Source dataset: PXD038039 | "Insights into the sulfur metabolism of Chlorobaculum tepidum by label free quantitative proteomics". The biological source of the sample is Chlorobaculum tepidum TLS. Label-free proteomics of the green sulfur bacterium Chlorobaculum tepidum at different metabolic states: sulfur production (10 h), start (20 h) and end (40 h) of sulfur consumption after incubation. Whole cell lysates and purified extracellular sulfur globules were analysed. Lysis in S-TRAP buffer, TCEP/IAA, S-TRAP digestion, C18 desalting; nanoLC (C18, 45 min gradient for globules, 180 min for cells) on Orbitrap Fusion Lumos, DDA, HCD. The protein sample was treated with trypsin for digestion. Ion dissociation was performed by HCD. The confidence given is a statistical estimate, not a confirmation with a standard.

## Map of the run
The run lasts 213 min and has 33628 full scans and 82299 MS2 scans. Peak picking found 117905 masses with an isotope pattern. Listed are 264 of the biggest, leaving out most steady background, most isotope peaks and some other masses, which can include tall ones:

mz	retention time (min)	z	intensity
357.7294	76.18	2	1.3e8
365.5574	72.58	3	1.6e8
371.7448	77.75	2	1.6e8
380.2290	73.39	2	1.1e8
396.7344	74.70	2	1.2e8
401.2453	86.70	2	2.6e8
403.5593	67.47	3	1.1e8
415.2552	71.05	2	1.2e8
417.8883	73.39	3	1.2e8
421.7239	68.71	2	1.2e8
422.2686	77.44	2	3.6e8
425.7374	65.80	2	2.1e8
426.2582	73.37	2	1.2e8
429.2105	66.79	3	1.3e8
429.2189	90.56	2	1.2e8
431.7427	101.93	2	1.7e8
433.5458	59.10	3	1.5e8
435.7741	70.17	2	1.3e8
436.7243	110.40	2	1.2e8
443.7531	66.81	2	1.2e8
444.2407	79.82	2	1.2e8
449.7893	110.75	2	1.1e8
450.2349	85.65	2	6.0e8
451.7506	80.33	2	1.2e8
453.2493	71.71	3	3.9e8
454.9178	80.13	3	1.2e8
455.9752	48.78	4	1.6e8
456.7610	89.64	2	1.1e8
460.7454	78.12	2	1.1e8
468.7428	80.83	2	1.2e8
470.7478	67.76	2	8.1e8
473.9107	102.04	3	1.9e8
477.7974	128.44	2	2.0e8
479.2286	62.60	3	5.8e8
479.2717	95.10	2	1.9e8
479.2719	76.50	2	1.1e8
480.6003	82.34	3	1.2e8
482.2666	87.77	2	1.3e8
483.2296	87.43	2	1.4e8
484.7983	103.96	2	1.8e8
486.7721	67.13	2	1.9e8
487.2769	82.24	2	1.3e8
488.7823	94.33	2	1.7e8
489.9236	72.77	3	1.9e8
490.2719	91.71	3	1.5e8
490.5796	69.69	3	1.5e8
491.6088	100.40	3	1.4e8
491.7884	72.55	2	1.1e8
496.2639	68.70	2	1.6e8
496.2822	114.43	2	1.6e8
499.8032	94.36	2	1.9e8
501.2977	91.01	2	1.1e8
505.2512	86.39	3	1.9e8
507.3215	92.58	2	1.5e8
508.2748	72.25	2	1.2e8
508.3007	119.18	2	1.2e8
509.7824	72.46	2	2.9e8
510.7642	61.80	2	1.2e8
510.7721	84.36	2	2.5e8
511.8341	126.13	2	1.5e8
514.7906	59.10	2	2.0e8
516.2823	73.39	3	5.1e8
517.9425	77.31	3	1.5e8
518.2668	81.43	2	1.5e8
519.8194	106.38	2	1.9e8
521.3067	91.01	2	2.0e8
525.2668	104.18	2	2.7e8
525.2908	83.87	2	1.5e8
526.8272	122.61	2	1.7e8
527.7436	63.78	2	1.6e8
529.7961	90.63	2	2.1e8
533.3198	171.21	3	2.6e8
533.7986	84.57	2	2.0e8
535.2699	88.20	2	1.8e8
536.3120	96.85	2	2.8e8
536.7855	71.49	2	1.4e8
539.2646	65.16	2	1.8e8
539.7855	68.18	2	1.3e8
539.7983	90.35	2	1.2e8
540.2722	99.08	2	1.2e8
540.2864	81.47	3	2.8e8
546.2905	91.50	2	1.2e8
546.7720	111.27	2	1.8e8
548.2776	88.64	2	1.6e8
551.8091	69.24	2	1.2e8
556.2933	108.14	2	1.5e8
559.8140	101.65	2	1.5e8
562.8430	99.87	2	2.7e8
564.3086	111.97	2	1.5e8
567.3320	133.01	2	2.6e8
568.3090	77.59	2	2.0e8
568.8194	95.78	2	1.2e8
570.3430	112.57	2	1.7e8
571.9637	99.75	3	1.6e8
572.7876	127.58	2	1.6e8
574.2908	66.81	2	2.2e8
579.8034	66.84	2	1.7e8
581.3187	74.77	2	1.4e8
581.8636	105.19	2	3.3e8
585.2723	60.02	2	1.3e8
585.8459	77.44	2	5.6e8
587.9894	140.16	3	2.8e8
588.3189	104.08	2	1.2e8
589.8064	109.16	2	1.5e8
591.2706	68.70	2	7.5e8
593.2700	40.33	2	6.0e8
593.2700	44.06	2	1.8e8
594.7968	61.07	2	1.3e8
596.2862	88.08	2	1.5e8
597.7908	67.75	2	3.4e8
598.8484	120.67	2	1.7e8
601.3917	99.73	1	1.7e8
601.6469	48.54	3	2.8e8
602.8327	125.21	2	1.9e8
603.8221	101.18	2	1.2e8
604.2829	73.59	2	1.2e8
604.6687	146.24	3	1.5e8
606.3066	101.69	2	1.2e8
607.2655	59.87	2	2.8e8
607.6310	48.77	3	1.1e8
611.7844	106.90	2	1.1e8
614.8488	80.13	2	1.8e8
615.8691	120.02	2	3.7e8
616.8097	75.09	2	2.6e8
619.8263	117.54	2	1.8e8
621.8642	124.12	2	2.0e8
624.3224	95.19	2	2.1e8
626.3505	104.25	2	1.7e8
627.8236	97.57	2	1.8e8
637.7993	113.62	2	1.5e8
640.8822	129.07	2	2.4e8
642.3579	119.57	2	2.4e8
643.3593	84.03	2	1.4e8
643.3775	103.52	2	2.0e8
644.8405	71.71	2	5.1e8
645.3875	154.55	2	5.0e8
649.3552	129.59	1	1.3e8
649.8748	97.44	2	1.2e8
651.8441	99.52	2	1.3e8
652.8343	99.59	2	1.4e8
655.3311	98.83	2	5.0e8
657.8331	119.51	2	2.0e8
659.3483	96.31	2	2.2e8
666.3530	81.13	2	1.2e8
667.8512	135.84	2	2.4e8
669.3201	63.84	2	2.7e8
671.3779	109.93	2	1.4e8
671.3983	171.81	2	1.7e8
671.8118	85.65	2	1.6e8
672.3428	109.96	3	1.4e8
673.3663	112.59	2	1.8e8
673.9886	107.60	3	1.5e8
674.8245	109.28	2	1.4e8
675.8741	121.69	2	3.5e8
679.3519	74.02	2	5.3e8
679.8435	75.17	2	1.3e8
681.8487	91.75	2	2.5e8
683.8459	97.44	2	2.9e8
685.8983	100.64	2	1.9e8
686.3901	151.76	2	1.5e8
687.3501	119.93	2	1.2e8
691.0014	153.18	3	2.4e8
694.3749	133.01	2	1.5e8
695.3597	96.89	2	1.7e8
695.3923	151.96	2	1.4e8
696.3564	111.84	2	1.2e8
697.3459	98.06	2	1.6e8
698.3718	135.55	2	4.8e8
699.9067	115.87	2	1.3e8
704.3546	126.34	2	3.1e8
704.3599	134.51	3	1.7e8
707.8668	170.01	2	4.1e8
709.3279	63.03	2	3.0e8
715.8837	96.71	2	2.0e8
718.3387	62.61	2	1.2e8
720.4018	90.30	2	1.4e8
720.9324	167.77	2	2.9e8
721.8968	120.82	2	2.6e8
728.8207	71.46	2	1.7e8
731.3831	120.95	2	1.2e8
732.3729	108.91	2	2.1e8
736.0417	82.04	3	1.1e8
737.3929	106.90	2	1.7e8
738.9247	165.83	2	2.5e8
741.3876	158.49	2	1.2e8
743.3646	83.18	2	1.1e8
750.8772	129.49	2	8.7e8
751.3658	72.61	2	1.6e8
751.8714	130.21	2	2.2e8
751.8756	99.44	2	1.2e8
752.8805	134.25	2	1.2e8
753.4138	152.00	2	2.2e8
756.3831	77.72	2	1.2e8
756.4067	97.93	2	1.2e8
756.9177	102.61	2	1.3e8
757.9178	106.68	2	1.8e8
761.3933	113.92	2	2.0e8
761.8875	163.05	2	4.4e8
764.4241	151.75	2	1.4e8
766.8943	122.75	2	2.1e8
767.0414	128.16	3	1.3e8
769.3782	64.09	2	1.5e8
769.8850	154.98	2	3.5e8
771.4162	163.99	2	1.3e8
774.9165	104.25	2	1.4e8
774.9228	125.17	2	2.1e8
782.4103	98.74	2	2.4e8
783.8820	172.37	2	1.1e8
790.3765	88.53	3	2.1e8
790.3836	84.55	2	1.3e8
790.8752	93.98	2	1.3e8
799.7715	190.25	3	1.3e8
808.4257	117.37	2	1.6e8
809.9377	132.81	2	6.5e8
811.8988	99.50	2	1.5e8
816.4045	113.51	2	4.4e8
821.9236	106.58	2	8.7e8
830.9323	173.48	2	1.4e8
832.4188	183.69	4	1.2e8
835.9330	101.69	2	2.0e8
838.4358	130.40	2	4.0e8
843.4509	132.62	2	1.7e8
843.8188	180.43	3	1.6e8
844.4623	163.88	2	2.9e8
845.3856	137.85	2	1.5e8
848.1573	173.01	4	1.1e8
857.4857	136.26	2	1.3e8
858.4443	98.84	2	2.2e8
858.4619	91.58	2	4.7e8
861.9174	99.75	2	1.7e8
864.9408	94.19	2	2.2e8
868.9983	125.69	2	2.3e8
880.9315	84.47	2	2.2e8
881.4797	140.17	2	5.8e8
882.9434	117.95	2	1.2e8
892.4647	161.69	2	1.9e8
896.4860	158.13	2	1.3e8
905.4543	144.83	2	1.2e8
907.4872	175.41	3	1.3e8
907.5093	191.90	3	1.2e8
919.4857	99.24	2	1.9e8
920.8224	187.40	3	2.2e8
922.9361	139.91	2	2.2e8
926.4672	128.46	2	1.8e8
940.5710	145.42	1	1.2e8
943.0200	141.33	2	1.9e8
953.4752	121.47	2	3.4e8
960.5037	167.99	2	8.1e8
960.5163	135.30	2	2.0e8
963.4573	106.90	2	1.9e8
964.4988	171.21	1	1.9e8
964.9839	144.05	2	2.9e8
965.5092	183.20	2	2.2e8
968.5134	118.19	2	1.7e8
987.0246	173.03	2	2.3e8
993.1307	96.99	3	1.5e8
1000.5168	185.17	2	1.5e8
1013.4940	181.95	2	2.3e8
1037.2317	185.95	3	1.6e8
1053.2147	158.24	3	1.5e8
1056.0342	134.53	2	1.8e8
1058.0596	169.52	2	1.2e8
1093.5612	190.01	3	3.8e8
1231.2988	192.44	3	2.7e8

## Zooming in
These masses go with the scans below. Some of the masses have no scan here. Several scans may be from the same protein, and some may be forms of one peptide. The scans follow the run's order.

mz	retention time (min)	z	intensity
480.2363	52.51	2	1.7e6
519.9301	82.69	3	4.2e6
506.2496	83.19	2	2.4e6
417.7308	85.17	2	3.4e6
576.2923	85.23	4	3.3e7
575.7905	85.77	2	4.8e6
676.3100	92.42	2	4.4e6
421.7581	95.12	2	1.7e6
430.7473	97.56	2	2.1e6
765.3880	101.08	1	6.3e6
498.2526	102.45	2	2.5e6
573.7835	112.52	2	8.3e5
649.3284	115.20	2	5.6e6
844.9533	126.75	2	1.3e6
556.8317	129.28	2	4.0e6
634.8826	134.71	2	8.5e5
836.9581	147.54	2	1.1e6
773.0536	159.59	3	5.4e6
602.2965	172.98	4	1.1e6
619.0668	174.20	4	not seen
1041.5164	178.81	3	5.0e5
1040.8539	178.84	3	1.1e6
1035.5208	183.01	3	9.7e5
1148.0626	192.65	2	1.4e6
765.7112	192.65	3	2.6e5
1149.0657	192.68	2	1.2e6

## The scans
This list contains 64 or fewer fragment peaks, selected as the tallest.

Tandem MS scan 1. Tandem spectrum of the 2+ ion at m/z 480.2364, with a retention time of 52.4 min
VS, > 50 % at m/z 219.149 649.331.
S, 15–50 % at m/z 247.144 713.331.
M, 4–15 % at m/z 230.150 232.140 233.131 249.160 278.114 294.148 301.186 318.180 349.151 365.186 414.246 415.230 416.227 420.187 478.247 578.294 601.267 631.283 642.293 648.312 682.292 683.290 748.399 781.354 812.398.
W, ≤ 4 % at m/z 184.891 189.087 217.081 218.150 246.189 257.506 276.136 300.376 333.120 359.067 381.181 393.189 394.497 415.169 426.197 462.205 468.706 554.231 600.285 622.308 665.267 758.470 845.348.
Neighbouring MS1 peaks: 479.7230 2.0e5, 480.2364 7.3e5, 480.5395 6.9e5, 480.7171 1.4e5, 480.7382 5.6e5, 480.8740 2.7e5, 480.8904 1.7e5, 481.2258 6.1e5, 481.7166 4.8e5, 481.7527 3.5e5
Annotated peaks: a2 at 219.149, y6-CH4SO at 649.331, y6 at 713.331, b2 at 247.144, y2 at 294.148, y5-CH4SO at 578.294, y3 at 365.186, internal-AYN at 349.151, y5 at 642.293, y7-CH4SO at 748.399, internal-AYNA at 420.187, b6-H2O at 648.312, y4-CH4SO at 415.230, y3-CH4SO at 301.186, y7 at 812.398, internal-YN at 278.114, b3 at 318.180, y2-CH4SO at 230.150, y4-NH3 at 462.205, y2-H2O at 276.136
Call: FVAYNAM[+15.9949]K (confidence 99%)
From: Methyltransferase type 12 (CT1637, Q8KBZ3)

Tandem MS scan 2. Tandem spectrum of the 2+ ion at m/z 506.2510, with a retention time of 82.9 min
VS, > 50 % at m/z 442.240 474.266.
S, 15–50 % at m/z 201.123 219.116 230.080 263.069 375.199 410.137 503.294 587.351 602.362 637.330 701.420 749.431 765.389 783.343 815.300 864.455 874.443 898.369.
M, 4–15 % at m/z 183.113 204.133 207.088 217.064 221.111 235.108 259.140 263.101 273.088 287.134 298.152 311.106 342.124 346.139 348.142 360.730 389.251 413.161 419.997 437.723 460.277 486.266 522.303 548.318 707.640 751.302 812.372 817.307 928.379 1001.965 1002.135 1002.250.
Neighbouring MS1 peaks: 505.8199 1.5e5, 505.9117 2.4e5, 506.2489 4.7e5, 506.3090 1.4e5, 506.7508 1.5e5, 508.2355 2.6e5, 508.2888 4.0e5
Annotated peaks: y5 at 602.362, y4 at 503.294, y7 at 864.455, y6 at 749.431, b2 at 263.069, b3 at 410.137, y4-NH3 at 486.266, y3 at 389.251, y2-NH3 at 259.140, b3-CH4SO at 346.139
Call: M[+15.9949]DFVNITR (confidence 99%)
From: Uncharacterized protein (CT1410, Q8KCK5)
Probable second peptide in the scan: GM[+15.9949]HATADDLLVAER, charge 3, m/z 505.58; its peaks: b3 at 342.124, y3 at 375.199, b4 at 413.161, y4 at 474.266, y5 at 587.351, b8 at 815.300, b9 at 928.379

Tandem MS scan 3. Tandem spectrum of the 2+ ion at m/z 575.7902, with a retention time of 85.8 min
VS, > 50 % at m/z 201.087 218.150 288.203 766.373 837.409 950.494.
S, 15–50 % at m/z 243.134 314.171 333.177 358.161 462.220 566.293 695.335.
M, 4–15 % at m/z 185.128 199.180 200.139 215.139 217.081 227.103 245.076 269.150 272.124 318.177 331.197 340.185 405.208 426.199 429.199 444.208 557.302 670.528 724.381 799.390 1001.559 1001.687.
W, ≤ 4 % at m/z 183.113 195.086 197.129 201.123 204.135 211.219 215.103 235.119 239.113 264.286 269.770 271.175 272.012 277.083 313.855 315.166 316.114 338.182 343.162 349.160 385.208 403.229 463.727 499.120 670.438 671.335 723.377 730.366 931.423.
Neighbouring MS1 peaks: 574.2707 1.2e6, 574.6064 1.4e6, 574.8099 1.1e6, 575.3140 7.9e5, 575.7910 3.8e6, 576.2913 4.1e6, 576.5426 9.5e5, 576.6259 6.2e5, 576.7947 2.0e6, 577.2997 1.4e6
Annotated peaks: y7 at 837.409, y6 at 766.373, b2 at 201.087, y2 at 288.203, y8 at 950.494, y5 at 695.335, y4 at 566.293, b3 at 314.171, internal-EL at 243.134, internal-EL-CO at 215.139, internal-LA at 185.128, internal-AAE at 272.124, y2-NH3 at 271.175, y3 at 403.229, b4 at 385.208
Call: AELAAEYDLR (confidence 99%)
From: Methyltransferase type 12 (CT1637, Q8KBZ3)

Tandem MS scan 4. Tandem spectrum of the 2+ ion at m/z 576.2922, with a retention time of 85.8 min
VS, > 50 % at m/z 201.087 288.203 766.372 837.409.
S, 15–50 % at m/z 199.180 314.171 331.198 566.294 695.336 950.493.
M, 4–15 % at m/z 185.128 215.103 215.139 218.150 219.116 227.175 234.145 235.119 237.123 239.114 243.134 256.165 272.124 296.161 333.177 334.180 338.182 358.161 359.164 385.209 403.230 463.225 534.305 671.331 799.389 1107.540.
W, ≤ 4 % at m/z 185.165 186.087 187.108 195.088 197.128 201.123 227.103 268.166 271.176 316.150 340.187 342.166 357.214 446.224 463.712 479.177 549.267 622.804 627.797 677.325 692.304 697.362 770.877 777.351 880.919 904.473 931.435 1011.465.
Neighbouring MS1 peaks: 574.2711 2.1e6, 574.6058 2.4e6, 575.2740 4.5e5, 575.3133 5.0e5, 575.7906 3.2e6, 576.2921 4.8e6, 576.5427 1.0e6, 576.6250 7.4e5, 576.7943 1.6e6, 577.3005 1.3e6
Annotated peaks: b2 at 201.087, y7 at 837.409, y2 at 288.203, y6 at 766.372, y8 at 950.493, y5 at 695.336, b3 at 314.171, y4 at 566.294, internal-LA at 185.128, internal-AAE at 272.124, b4 at 385.209, internal-EL-CO at 215.139, internal-EL at 243.134, y3 at 403.230, internal-LAA at 256.165, b3-H2O at 296.161, a4 at 357.214, y2-NH3 at 271.176, y5-H2O at 677.325, internal-AEYD at 479.177, y4-NH3 at 549.267
Call: AELAAEYDLR picked at isotope +1 (confidence 99%)
From: Methyltransferase type 12 (CT1637, Q8KBZ3)

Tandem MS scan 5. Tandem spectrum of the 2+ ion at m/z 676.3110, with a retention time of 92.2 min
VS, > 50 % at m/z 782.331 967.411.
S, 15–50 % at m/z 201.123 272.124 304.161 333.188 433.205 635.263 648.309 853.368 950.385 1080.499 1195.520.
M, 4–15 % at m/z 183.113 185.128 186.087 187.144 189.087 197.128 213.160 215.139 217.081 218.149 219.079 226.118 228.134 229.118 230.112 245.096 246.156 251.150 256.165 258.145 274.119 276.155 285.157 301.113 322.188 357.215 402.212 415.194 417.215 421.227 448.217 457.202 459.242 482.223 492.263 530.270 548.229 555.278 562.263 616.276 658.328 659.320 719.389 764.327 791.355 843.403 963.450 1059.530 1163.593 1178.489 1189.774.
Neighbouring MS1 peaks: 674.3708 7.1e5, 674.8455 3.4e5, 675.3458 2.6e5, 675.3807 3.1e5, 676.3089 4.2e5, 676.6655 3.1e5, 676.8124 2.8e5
Annotated peaks: y8 at 967.411, y6 at 782.331, y7 at 853.368, b3 at 272.124, y5 at 635.263, internal-DI-CO at 201.123, y10 at 1195.520, y9 at 1080.499, y2 at 304.161, y3 at 433.205, y8-NH3 at 950.385, internal-DI at 229.118, b5-NH3 at 482.223, internal-NA at 186.087, internal-IN at 228.134, y10-NH3 at 1178.489, y3-H2O at 415.194, y4 at 548.229, y6-H2O at 764.327
Call: GVDINAFSDEER (confidence 99%)
From: Xylose isomerase-like TIM barrel domain-containing protein (CT0944, Q8KDV0)

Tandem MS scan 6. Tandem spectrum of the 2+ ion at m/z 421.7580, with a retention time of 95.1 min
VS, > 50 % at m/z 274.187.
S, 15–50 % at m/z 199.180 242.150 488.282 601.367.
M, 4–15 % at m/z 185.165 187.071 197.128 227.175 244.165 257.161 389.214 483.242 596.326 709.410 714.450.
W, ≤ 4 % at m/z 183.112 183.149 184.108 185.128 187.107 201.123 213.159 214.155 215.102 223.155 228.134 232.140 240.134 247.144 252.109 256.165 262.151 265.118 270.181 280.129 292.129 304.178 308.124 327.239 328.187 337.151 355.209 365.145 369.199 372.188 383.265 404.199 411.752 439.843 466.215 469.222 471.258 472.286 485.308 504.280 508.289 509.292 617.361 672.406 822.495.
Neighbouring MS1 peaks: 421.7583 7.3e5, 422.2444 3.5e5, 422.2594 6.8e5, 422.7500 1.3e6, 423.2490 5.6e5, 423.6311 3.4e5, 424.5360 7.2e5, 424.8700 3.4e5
Annotated peaks: y2 at 274.187, y5 at 601.367, y4 at 488.282, internal-LL-CO at 199.180, b3 at 242.150, y3 at 389.214, y6 at 714.450, internal-LL at 227.175, y2-NH3 at 257.161, internal-LV-CO at 185.165, internal-VD-CO at 187.107, y3-NH3 at 372.188, internal-VD at 215.102, internal-LV at 213.159, a3 at 214.155, internal-LVD at 328.187, internal-AL at 185.128, y4-NH3 at 471.258
Call: GALLVDVR (confidence 99%)
From: Rhodanese domain-containing protein (CT0514, Q8KF18)

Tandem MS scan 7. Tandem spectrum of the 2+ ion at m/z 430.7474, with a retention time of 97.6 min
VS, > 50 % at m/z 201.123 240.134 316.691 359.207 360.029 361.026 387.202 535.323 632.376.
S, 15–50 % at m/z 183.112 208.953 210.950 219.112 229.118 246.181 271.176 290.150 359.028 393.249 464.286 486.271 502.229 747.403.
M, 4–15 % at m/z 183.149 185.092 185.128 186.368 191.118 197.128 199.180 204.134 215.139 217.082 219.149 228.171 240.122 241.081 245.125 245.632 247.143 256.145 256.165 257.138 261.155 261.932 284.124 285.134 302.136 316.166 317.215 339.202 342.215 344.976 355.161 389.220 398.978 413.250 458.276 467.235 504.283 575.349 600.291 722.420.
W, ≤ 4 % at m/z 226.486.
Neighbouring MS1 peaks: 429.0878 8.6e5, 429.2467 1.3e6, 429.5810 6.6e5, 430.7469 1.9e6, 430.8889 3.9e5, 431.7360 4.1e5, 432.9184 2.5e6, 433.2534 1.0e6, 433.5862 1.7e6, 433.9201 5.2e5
Annotated peaks: y6 at 632.376, internal-PAAF at 387.202, y6^2 at 316.691, internal-PAA at 240.134, a2 at 201.123, y5 at 535.323, y4 at 464.286, b2 at 229.118, y2 at 246.181, y3 at 393.249, internal-PAAFV at 486.271, internal-AAF at 290.150, y7 at 747.403, internal-DPAA at 355.161, internal-DPA at 284.124, y2-H2O at 228.171, internal-AAFV at 389.220
Call: IDPAAFVK (confidence 99%)
From: Methyltransferase type 12 (CT1637, Q8KBZ3)

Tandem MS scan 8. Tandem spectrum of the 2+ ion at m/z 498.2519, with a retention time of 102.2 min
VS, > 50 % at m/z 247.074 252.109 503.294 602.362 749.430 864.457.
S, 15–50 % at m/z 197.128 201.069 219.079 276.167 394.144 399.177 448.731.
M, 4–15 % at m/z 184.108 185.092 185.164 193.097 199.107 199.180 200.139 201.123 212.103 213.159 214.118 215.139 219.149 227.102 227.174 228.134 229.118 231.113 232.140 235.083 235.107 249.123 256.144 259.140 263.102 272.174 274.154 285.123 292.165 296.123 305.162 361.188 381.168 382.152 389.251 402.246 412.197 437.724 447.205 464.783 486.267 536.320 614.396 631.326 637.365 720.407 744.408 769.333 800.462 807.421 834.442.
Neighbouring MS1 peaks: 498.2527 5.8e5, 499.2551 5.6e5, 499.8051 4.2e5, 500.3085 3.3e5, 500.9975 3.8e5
Relative to scan 2, the neutral mass is about 16.00 Da lighter. Recurring here: scan 2's y3, y4, y5, y6 and y7. Moved by the same mass: that scan's b2 to 247.074, b3 to 394.144.
Annotated peaks: y4 at 503.294, y6 at 749.430, y7 at 864.457, y5 at 602.362, b2 at 247.074, a2 at 219.079, b3 at 394.144, y2 at 276.167, internal-IT-H2O at 197.128, internal-DF-CO at 235.107, y4-NH3 at 486.267, internal-NI-CO at 200.139, y2-NH3 at 259.140, internal-DF at 263.102, internal-IT at 215.139, internal-NI at 228.134, y3 at 389.251, internal-VN at 214.118, internal-FVN at 361.188
Call: MDFVNITR (confidence 99%)
From: Uncharacterized protein (CT1410, Q8KCK5)

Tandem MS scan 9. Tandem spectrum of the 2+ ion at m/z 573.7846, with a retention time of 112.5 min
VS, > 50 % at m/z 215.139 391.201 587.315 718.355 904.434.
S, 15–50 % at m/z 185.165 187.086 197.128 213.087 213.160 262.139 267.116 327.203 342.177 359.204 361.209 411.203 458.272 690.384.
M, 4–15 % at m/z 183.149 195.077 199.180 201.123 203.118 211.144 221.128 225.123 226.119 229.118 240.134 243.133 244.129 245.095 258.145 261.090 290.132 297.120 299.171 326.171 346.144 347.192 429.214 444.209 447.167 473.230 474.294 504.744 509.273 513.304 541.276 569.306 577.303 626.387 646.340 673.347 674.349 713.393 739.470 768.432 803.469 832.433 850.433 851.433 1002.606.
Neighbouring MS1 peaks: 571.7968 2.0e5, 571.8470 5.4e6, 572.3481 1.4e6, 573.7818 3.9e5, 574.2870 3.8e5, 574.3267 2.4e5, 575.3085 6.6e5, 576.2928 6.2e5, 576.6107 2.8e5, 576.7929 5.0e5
Annotated peaks: y6 at 718.355, y7 at 904.434, y5 at 587.315, a2 at 215.139, y3 at 359.204, y4 at 458.272, b3-H2O at 411.203, internal-VP at 197.128, y3-NH3 at 342.177, internal-ME at 261.090, internal-EV-CO at 201.123, internal-EVP at 326.171, y4-NH3^2 at 221.128, b2 at 243.133, y7-NH3^2 at 444.209, internal-EV at 229.118, b3 at 429.214, b2-H2O at 225.123, y5-H2O at 569.306, internal-WME at 447.167
Call: ELWMEVPSR (confidence 99%)
From: Uncharacterized protein (CT1410, Q8KCK5)

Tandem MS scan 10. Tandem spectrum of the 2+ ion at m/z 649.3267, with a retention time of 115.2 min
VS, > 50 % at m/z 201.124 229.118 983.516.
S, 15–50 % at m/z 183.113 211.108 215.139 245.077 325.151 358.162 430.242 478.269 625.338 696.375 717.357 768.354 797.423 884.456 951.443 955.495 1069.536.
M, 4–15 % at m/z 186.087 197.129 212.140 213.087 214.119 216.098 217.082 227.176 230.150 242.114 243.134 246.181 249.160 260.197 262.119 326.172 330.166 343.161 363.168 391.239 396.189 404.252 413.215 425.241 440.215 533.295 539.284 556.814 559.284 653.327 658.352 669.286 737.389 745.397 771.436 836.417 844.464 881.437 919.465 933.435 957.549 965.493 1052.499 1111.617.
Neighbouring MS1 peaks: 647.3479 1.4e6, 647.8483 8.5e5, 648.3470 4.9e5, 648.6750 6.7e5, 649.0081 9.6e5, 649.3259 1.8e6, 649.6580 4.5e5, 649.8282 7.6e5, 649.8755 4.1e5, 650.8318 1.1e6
Annotated peaks: a2 at 201.124, b2 at 229.118, y8 at 884.456, b3-H2O at 325.151, y10 at 1069.536, y7 at 797.423, b2-H2O at 211.108, y6 at 696.375, y4 at 478.269, y9 at 955.495, y5 at 625.338, b4-H2O at 396.189, b3 at 343.161, y2 at 260.197, y3 at 391.239
Call: EVNASTAFSMIK (confidence 99%)
From: Rhodanese domain-containing protein (CT0514, Q8KF18)
Probable second peptide in the scan: LDEIFNTKPDIVEPASR, charge 3, m/z 648.67; its peaks: b3 at 358.162, y4 at 430.242, y5 at 559.284, y6 at 658.352, y7 at 771.436, y9 at 983.516, y10 at 1111.617

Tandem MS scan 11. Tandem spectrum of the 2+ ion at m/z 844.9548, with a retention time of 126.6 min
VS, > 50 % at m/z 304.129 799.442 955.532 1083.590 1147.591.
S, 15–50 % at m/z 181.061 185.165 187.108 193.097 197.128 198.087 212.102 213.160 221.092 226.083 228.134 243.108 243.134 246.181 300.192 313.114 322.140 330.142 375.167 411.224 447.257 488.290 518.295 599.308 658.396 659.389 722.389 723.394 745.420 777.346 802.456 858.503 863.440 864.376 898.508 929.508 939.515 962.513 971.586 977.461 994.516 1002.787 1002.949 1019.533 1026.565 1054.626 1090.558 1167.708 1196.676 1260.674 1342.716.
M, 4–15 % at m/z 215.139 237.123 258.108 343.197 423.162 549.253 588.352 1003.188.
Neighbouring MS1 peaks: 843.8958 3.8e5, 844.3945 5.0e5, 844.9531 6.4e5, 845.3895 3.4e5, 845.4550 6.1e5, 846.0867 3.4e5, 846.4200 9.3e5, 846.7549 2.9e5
Annotated peaks: y13-CH4SO at 1083.590, y11-CH4SO at 955.532, y13 at 1147.591, y9-CH4SO at 799.442, y9 at 863.440, b2 at 187.108, y14-CH4SO at 1196.676, y12-CH4SO at 1026.565, y12 at 1090.558, y7 at 659.389, y10-CH4SO at 898.508, b3 at 300.192, y11 at 1019.533, y14 at 1260.674, b4-H2O at 411.224, y10 at 962.513, y6 at 588.352
Call: SVLELGAGVGM[+15.9949]ASIAAAR (confidence 99%)
From: Methyltransferase type 12 (CT1637, Q8KBZ3)
Probable second peptide in the scan: VLEGAELLSPMSDAEK, charge 2, m/z 844.92; its peaks: b2 at 213.160, y5 at 549.253, b6 at 599.308, y7 at 777.346, y8 at 864.376, y9 at 977.461

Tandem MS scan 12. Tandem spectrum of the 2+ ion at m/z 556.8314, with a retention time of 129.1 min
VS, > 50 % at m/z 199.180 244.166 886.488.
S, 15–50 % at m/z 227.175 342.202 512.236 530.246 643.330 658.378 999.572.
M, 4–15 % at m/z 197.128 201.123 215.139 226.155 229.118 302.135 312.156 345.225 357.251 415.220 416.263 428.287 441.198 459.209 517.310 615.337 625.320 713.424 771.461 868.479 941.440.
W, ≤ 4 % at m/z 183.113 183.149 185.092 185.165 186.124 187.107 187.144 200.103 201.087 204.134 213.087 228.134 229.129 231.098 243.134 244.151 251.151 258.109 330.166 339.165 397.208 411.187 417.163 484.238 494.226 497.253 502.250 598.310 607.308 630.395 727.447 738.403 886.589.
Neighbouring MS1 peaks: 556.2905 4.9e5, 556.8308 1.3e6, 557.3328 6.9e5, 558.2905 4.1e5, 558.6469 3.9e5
Annotated peaks: a2 at 199.180, y8 at 886.488, y2 at 244.166, b2 at 227.175, b3 at 342.202, y9 at 999.572, y6 at 658.378, internal-TEA at 302.135, y7 at 771.461, y3 at 357.251, y4 at 428.287, internal-ID at 229.118, y2-H2O at 226.155, internal-LTEA at 415.220, internal-DLTE at 459.209, internal-ID-CO at 201.123, internal-LT at 215.139, internal-DLT-H2O at 312.156, y8-H2O at 868.479, internal-LT-H2O at 197.128, internal-TE-H2O at 213.087, internal-DLT at 330.166, internal-TE at 231.098, b7-H2O at 738.403, internal-EA at 201.087, internal-LT-CO at 187.144
Call: IIDLTEALPK (confidence 99%)
From: Xylose isomerase-like TIM barrel domain-containing protein (CT0944, Q8KDV0)

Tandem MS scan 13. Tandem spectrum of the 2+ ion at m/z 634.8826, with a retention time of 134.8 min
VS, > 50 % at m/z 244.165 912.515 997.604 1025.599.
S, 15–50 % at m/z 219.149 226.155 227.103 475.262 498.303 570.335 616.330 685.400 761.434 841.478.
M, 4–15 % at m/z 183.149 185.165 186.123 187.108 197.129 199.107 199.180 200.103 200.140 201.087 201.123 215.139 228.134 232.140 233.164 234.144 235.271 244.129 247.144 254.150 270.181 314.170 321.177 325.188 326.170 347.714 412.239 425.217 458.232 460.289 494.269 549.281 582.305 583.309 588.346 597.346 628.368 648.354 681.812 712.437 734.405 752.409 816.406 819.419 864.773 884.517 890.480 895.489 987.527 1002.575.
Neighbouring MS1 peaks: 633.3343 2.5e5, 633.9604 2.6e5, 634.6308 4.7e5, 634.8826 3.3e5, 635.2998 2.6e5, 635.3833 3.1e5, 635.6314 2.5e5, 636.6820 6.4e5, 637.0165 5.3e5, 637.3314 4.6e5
Annotated peaks: y2 at 244.165, b9 at 1025.599, b8 at 912.515, a9 at 997.604, b7 at 841.478, y2-H2O at 226.155, b4 at 498.303, y6-NH3^2 at 321.177, b6 at 712.437, internal-EAL at 314.170, b6-H2O^2 at 347.714, b8-NH3 at 895.489, b7-H2O^2 at 412.239, a8 at 884.517
Call: RIIDLTEALPK (confidence 99%)
From: Xylose isomerase-like TIM barrel domain-containing protein (CT0944, Q8KDV0)

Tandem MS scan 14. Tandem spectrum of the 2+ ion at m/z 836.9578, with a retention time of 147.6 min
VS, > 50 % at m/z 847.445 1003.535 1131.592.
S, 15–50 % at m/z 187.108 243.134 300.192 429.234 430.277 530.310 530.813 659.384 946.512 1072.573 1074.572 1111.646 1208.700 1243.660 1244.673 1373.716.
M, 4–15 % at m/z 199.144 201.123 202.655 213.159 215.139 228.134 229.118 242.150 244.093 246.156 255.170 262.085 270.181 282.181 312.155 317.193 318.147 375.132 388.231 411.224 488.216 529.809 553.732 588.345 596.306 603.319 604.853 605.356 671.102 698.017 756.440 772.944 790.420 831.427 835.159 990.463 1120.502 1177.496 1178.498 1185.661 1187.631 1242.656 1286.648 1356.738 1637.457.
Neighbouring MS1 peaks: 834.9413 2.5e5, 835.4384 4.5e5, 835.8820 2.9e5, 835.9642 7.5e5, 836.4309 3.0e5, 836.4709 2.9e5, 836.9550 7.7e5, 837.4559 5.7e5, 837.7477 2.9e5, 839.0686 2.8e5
Compared with scan 11, the neutral mass is about 15.99 Da lighter. Shared peaks include scan 11's b2, b3, y6 and y7. Moved by the same mass: scan 11's y9 to 847.445, y10 to 946.512, y11 to 1003.535, y12 to 1074.572, y13 to 1131.592.
Annotated peaks: y13 at 1131.592, y9 at 847.445, y11 at 1003.535, internal-LE at 243.134, y14 at 1244.673, b2 at 187.108, y12 at 1074.572, b3 at 300.192, b4 at 429.234, y10 at 946.512, y7 at 659.384, y15 at 1373.716, internal-LE-CO at 215.139, y8 at 790.420, y6 at 588.345, internal-LGA at 242.150, internal-VL at 213.159, y4 at 388.231, b3-H2O at 282.181, y2 at 246.156, b4-H2O at 411.224, internal-AGV at 228.134, y3 at 317.193, internal-SI at 201.123
Call: SVLELGAGVGMASIAAAR (confidence 99%)
From: Methyltransferase type 12 (CT1637, Q8KBZ3)

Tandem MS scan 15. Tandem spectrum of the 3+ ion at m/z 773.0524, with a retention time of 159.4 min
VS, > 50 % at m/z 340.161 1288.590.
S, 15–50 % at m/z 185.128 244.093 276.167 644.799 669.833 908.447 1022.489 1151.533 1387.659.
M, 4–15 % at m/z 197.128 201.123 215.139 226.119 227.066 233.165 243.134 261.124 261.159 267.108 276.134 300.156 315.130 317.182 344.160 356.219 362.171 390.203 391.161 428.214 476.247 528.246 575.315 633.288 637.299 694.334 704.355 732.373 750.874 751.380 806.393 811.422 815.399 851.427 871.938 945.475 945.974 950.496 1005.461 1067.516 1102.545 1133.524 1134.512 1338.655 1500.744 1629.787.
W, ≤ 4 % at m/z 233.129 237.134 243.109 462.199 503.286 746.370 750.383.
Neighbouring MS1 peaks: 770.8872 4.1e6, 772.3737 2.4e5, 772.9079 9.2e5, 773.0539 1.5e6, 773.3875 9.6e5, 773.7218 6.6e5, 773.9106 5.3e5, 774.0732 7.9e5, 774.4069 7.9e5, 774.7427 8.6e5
Annotated peaks: y11 at 1288.590, y10 at 1151.533, y9 at 1022.489, internal-DQ at 244.093, y11^2 at 644.799, b2 at 185.128, y2 at 276.167, y8 at 908.447, y12 at 1387.659, internal-LE at 243.134, y4 at 476.247, y5 at 575.315, b3 at 300.156, internal-FLE at 390.203, y16^2 isotope at 945.974, y6 at 704.355, internal-ADQ at 315.130, y14^2 at 815.399, internal-DQF at 391.161, y7 at 851.427, internal-FL at 261.159, y13 at 1500.744, y16^2 at 945.475, internal-LE-CO at 215.139, internal-FL-CO at 233.165, y13^2 isotope at 751.380, internal-LEL at 356.219, y14 at 1629.787, internal-HE at 267.108, y10-H2O at 1133.524, y9-NH3 at 1005.461, y13^2 at 750.874, y10-NH3 at 1134.512, y14-H2O^2 at 806.393, internal-QF at 276.134, y12^2 at 694.334, b4 at 428.214, internal-FLEL at 503.286, internal-VH at 237.134, internal-ADQF at 462.199
Call: LADQFLELVHENGFEVAETR (confidence 99%)
From: Methyltransferase type 12 (CT1637, Q8KBZ3)

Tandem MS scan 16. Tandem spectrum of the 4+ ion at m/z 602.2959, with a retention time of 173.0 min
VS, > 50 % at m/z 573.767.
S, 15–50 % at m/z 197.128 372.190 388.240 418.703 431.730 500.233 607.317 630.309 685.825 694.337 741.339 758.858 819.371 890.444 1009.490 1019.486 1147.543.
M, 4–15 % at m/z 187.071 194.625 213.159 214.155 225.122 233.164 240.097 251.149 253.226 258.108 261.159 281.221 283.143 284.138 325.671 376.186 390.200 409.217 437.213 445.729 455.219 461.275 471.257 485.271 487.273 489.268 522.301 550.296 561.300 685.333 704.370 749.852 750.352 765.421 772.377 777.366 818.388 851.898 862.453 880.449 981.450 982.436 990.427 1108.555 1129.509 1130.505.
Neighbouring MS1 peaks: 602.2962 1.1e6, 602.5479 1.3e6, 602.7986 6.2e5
Annotated peaks: y9^2 at 573.767, y10^2 at 630.309, y8^2 at 500.233, y11-NH3^2 at 685.825, b8 at 890.444, y3 at 388.240, y7^2 at 418.703, y11^2 at 694.337, b10 at 1147.543, y12^2 at 758.858, b6 at 607.317, b9 at 1019.486, y7-NH3 at 819.371, b5 at 550.296, y8-NH3 at 982.436, a8 at 862.453, internal-EQ-H2O at 240.097, b4 at 437.213, y12-NH3^2 at 750.352, a5 at 522.301, b7 at 704.370, y11-H2O^2 at 685.333, internal-LH at 251.149, b8^2 at 445.729, internal-IF at 261.159, b2 at 187.071, y9-NH3 isotope at 1130.505, y5^2 at 325.671, y9-NH3 at 1129.509, y7-H2O at 818.388, internal-IF-CO at 233.164, y12-H2O^2 at 749.852, internal-EQ at 258.108, y3^2 at 194.625, a4 at 409.217, y8-H2O at 981.450, y13^2 at 851.898, b13-NH3^2 at 777.366, internal-PW at 284.138
Call: GELHLGPWEQIFYGEFDGRR (confidence 99%)
From: Uncharacterized protein (CT1410, Q8KCK5)

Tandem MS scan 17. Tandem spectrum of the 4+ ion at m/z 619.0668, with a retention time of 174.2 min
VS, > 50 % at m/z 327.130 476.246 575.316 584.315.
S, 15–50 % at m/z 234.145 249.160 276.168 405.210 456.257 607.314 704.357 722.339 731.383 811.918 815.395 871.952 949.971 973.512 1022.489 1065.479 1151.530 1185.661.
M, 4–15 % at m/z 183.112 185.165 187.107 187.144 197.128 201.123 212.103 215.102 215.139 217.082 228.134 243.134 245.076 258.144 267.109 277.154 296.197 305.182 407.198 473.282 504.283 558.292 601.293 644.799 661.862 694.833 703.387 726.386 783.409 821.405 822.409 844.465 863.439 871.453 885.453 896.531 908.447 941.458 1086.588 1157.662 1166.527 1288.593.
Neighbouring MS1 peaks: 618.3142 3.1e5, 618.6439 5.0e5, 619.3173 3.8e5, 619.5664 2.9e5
Relative to scan 15, this peptide measures about 156.10 Da heavier. Shared peaks include that scan's y5, y6, y8, y9, y10, y11, y11^2 and y14^2. Shifted by that mass: that scan's b3 to 456.257 (b4 here), b4 to 584.315 (b5 here).
Annotated peaks: y4 at 476.246, y5 at 575.316, b5 at 584.315, b14^2 at 811.918, b6 at 731.383, b4 at 456.257, b16^2 at 949.971, y2 at 276.168, y6 at 704.357, y3 at 405.210, b10 at 1185.661, b8 at 973.512, y14^2 at 815.395, y9 at 1022.489, y10 at 1151.530, b15^2 at 885.453, a6 at 703.387, internal-LE-CO at 215.139, y11^2 at 644.799, internal-LE at 243.134, b12^2 at 726.386, b13^2 at 783.409, y11 at 1288.593, y5-NH3 at 558.292, b7 at 844.465, b9 at 1086.588, internal-HE at 267.109, a10 at 1157.662, b11^2 at 661.862, b16-NH3^2 at 941.458, y8 at 908.447
Call: RLADQFLELVHENGFEVAETR (confidence 99%)
From: Methyltransferase type 12 (CT1637, Q8KBZ3)

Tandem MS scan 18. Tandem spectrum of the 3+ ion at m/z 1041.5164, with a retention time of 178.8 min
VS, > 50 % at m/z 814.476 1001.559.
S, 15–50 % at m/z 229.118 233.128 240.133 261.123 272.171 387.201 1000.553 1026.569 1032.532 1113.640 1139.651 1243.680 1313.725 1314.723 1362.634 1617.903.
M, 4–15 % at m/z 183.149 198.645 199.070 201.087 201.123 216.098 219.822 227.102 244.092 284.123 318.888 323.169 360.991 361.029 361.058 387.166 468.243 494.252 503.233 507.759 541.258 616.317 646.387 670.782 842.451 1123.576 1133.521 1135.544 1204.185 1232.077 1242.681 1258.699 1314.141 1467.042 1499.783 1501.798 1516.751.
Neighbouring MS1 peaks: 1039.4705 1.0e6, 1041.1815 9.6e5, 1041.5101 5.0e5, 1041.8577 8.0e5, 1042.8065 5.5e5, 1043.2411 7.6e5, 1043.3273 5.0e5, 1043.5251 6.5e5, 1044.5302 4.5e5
Annotated peaks: y8 at 814.476, y9 isotope at 1001.559, y9 at 1000.553, y12 isotope at 1314.723, y11 isotope at 1243.680, internal-PAA at 240.133, y10 at 1113.640, y12 at 1313.725, internal-PAAF at 387.201, b2 at 229.118, b12 at 1362.634, internal-DPA at 284.123, y11 at 1242.681, internal-WAE at 387.166, a2 at 201.123, y13 at 1499.783, y6 at 646.387, b5 at 468.243
Call: IDPAAFVKDEQ[+0.9840]M[+15.9949]PYWAEIWPAAVTLSR picked at isotope +1 (confidence 85%)
From: Methyltransferase type 12 (CT1637, Q8KBZ3)

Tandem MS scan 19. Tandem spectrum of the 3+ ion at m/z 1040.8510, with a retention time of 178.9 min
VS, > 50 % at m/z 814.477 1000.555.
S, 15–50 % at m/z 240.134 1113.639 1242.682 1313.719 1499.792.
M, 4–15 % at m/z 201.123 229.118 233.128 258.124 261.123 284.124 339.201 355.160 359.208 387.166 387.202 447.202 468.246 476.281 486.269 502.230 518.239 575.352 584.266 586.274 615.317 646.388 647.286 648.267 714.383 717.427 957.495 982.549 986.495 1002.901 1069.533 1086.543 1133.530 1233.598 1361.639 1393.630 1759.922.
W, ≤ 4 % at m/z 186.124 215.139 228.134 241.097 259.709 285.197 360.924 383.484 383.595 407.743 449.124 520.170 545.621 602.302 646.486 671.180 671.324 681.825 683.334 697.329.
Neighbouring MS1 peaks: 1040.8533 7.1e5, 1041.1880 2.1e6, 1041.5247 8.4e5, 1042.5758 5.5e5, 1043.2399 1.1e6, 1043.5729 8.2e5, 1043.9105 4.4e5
Annotated peaks: y8 at 814.477, y9 at 1000.555, y12 at 1313.719, y10 at 1113.639, y11 at 1242.682, internal-PAA at 240.134, y13 at 1499.792, internal-PY-CO at 233.128, b12 at 1361.639, internal-PY at 261.123, internal-PYWA at 518.239, y7 at 717.427, y6 at 646.388, y4 at 476.281, b7 at 714.383, b2 at 229.118, internal-PYW at 447.202, internal-PAAFV at 486.269, b5 at 468.246, internal-PAAF at 387.202, internal-DPAA at 355.160, internal-WAE at 387.166, a2 at 201.123, internal-PAAV at 339.201, internal-DPA at 284.124, y15 at 1759.922, internal-PYWAE at 647.286, b6 at 615.317, internal-WA at 258.124, b10-NH3 at 1069.533, b10 at 1086.543, b9 at 957.495, y9-H2O at 982.549, y5 at 575.352, internal-TL at 215.139, y8^2 at 407.743, internal-DEQM[+15.9949] at 520.170
Call: IDPAAFVKDEQM[+15.9949]PYWAEIWPAAVTLSR (confidence 99%)
From: Methyltransferase type 12 (CT1637, Q8KBZ3)

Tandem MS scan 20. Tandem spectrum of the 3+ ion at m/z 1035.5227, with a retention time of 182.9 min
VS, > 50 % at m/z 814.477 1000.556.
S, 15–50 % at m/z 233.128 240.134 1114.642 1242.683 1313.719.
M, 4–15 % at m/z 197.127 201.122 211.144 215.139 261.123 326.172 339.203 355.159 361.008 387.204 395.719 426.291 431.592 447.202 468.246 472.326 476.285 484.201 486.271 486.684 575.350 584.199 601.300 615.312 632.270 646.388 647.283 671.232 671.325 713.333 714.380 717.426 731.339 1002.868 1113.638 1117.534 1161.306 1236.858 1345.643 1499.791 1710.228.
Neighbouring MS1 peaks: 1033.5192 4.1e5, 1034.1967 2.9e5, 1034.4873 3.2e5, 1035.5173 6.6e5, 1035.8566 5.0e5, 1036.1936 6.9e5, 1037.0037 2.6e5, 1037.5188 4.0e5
Against scan 19, the neutral mass is about 15.98 Da lighter. Recurring here: scan 19's y6, y7, y8, y9, y10, y11, y12 and y13. Moved by the same mass: that scan's b12 to 1345.643.
Annotated peaks: y8 at 814.477, y9 at 1000.556, y11 at 1242.683, internal-PAA at 240.134, y12 at 1313.719, internal-PY-CO at 233.128, y10 isotope at 1114.642, internal-PYW at 447.202, b7 at 714.380, internal-PY at 261.123, internal-PAAF at 387.204, y10 at 1113.638, internal-PAAV at 339.203, b12 at 1345.643, internal-PYWAE at 647.283, y7 at 717.426, b6 at 615.312, y4 at 476.285, y6 at 646.388, b3 at 326.172, internal-PAAFV at 486.271, y13 at 1499.791, internal-DPAA at 355.159, a2 at 201.122, b13-NH3^2 at 713.333, y5 at 575.350, internal-TL at 215.139, internal-TL-H2O at 197.127, b5 at 468.246
Call: IDPAAFVKDEQMPYWAEIWPAAVTLSR (confidence 99%)
From: Methyltransferase type 12 (CT1637, Q8KBZ3)

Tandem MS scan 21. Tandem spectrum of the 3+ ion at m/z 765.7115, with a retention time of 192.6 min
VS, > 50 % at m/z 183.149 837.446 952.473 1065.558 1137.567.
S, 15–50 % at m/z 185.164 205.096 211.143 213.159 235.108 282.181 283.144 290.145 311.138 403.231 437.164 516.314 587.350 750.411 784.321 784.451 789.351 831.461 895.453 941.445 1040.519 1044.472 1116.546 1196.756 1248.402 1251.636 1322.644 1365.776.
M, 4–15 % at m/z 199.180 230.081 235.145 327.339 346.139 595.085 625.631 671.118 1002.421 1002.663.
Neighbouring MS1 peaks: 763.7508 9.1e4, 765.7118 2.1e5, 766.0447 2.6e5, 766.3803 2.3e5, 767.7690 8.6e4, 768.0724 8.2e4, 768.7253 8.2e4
Annotated peaks: y8 at 952.473, y7 at 837.446, y9 at 1065.558, y4 at 516.314, y5 at 587.350, b7 at 784.321, y3 at 403.231, internal-VL-CO at 185.164, internal-YA at 235.108, b2 at 205.096, internal-VL at 213.159, y6 at 750.411, b9 at 1044.472, internal-DSYA at 437.164, y2 at 290.145
Call: FGESDFTFLSVLDSYALLDR (confidence 99%)
From: Methyltransferase type 12 (CT1637, Q8KBZ3)

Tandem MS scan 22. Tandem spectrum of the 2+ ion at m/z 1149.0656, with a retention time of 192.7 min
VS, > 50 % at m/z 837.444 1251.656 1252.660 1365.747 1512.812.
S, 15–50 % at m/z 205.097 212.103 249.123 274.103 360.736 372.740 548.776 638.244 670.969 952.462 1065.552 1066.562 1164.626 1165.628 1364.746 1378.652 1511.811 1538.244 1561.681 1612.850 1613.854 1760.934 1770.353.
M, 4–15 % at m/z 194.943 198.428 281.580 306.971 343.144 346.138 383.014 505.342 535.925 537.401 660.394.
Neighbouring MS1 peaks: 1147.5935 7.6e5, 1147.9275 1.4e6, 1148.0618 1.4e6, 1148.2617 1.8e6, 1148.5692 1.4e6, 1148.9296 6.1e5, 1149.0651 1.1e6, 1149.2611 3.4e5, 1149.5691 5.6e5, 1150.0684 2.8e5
Annotated peaks: y11 isotope at 1252.660, y11 at 1251.656, y7 at 837.444, y12 isotope at 1365.747, y13 isotope at 1512.812, y14 isotope at 1613.854, y9 isotope at 1066.562, y12 at 1364.746, y9 at 1065.552, y10 isotope at 1165.628, y13 at 1511.811, y8 at 952.462, y10 at 1164.626, y14 at 1612.850, b2 at 205.097, internal-GES at 274.103
Call: FGESDFTFLSVLDSYALLDR picked at isotope +2 (confidence 90%)
From: Methyltransferase type 12 (CT1637, Q8KBZ3)

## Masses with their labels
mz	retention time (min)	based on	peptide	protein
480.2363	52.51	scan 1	FVAYNAM[+15.9949]K	Methyltransferase type 12 (Q8KBZ3)
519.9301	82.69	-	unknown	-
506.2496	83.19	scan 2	M[+15.9949]DFVNITR	Uncharacterized protein (Q8KCK5)
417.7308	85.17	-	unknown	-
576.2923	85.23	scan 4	AELAAEYDLR picked at isotope +1	Methyltransferase type 12 (Q8KBZ3)
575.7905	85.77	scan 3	AELAAEYDLR	Methyltransferase type 12 (Q8KBZ3)
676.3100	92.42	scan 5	GVDINAFSDEER	Xylose isomerase-like TIM barrel domain-containing protein (Q8KDV0)
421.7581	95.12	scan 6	GALLVDVR	Rhodanese domain-containing protein (Q8KF18)
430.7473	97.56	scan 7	IDPAAFVK	Methyltransferase type 12 (Q8KBZ3)
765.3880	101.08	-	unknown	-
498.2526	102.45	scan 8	MDFVNITR	Uncharacterized protein (Q8KCK5)
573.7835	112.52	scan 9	ELWMEVPSR	Uncharacterized protein (Q8KCK5)
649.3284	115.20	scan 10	EVNASTAFSMIK	Rhodanese domain-containing protein (Q8KF18)
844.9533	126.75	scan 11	SVLELGAGVGM[+15.9949]ASIAAAR	Methyltransferase type 12 (Q8KBZ3)
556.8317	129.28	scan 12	IIDLTEALPK	Xylose isomerase-like TIM barrel domain-containing protein (Q8KDV0)
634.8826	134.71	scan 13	RIIDLTEALPK	Xylose isomerase-like TIM barrel domain-containing protein (Q8KDV0)
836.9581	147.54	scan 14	SVLELGAGVGMASIAAAR	Methyltransferase type 12 (Q8KBZ3)
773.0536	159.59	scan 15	LADQFLELVHENGFEVAETR	Methyltransferase type 12 (Q8KBZ3)
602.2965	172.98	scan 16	GELHLGPWEQIFYGEFDGRR	Uncharacterized protein (Q8KCK5)
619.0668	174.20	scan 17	RLADQFLELVHENGFEVAETR	Methyltransferase type 12 (Q8KBZ3)
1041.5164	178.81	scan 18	IDPAAFVKDEQ[+0.9840]M[+15.9949]PYWAEIWPAAVTLSR picked at isotope +1	Methyltransferase type 12 (Q8KBZ3)
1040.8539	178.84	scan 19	IDPAAFVKDEQM[+15.9949]PYWAEIWPAAVTLSR	Methyltransferase type 12 (Q8KBZ3)
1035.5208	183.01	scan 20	IDPAAFVKDEQMPYWAEIWPAAVTLSR	Methyltransferase type 12 (Q8KBZ3)
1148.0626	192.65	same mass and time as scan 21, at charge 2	FGESDFTFLSVLDSYALLDR	Methyltransferase type 12 (Q8KBZ3)
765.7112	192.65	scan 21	FGESDFTFLSVLDSYALLDR	Methyltransferase type 12 (Q8KBZ3)
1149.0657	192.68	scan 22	FGESDFTFLSVLDSYALLDR picked at isotope +2	Methyltransferase type 12 (Q8KBZ3)

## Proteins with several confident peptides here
- Scans 1, 3, 4, 7, 11, 14, 15, 17, 18, 19, 20, 21 and 22: 8 peptides of Methyltransferase type 12 (CT1637, Q8KBZ3). These scans cover residues 27-36, 42-88, 100-117, 134-141 and 202-222 of its 244 residues.
- Scans 2, 8, 9 and 16: 3 peptides of Uncharacterized protein (CT1410, Q8KCK5). These scans cover residues 7-23 and 108-127 of its 138 residues.
- Scans 5, 12 and 13: 3 peptides of Xylose isomerase-like TIM barrel domain-containing protein (CT0944, Q8KDV0). These scans cover residues 93-103 and 115-126 of its 263 residues.
- Scans 6 and 10: 2 peptides of Rhodanese domain-containing protein (CT0514, Q8KF18). These scans cover residues 38-49 and 51-58 of its 156 residues.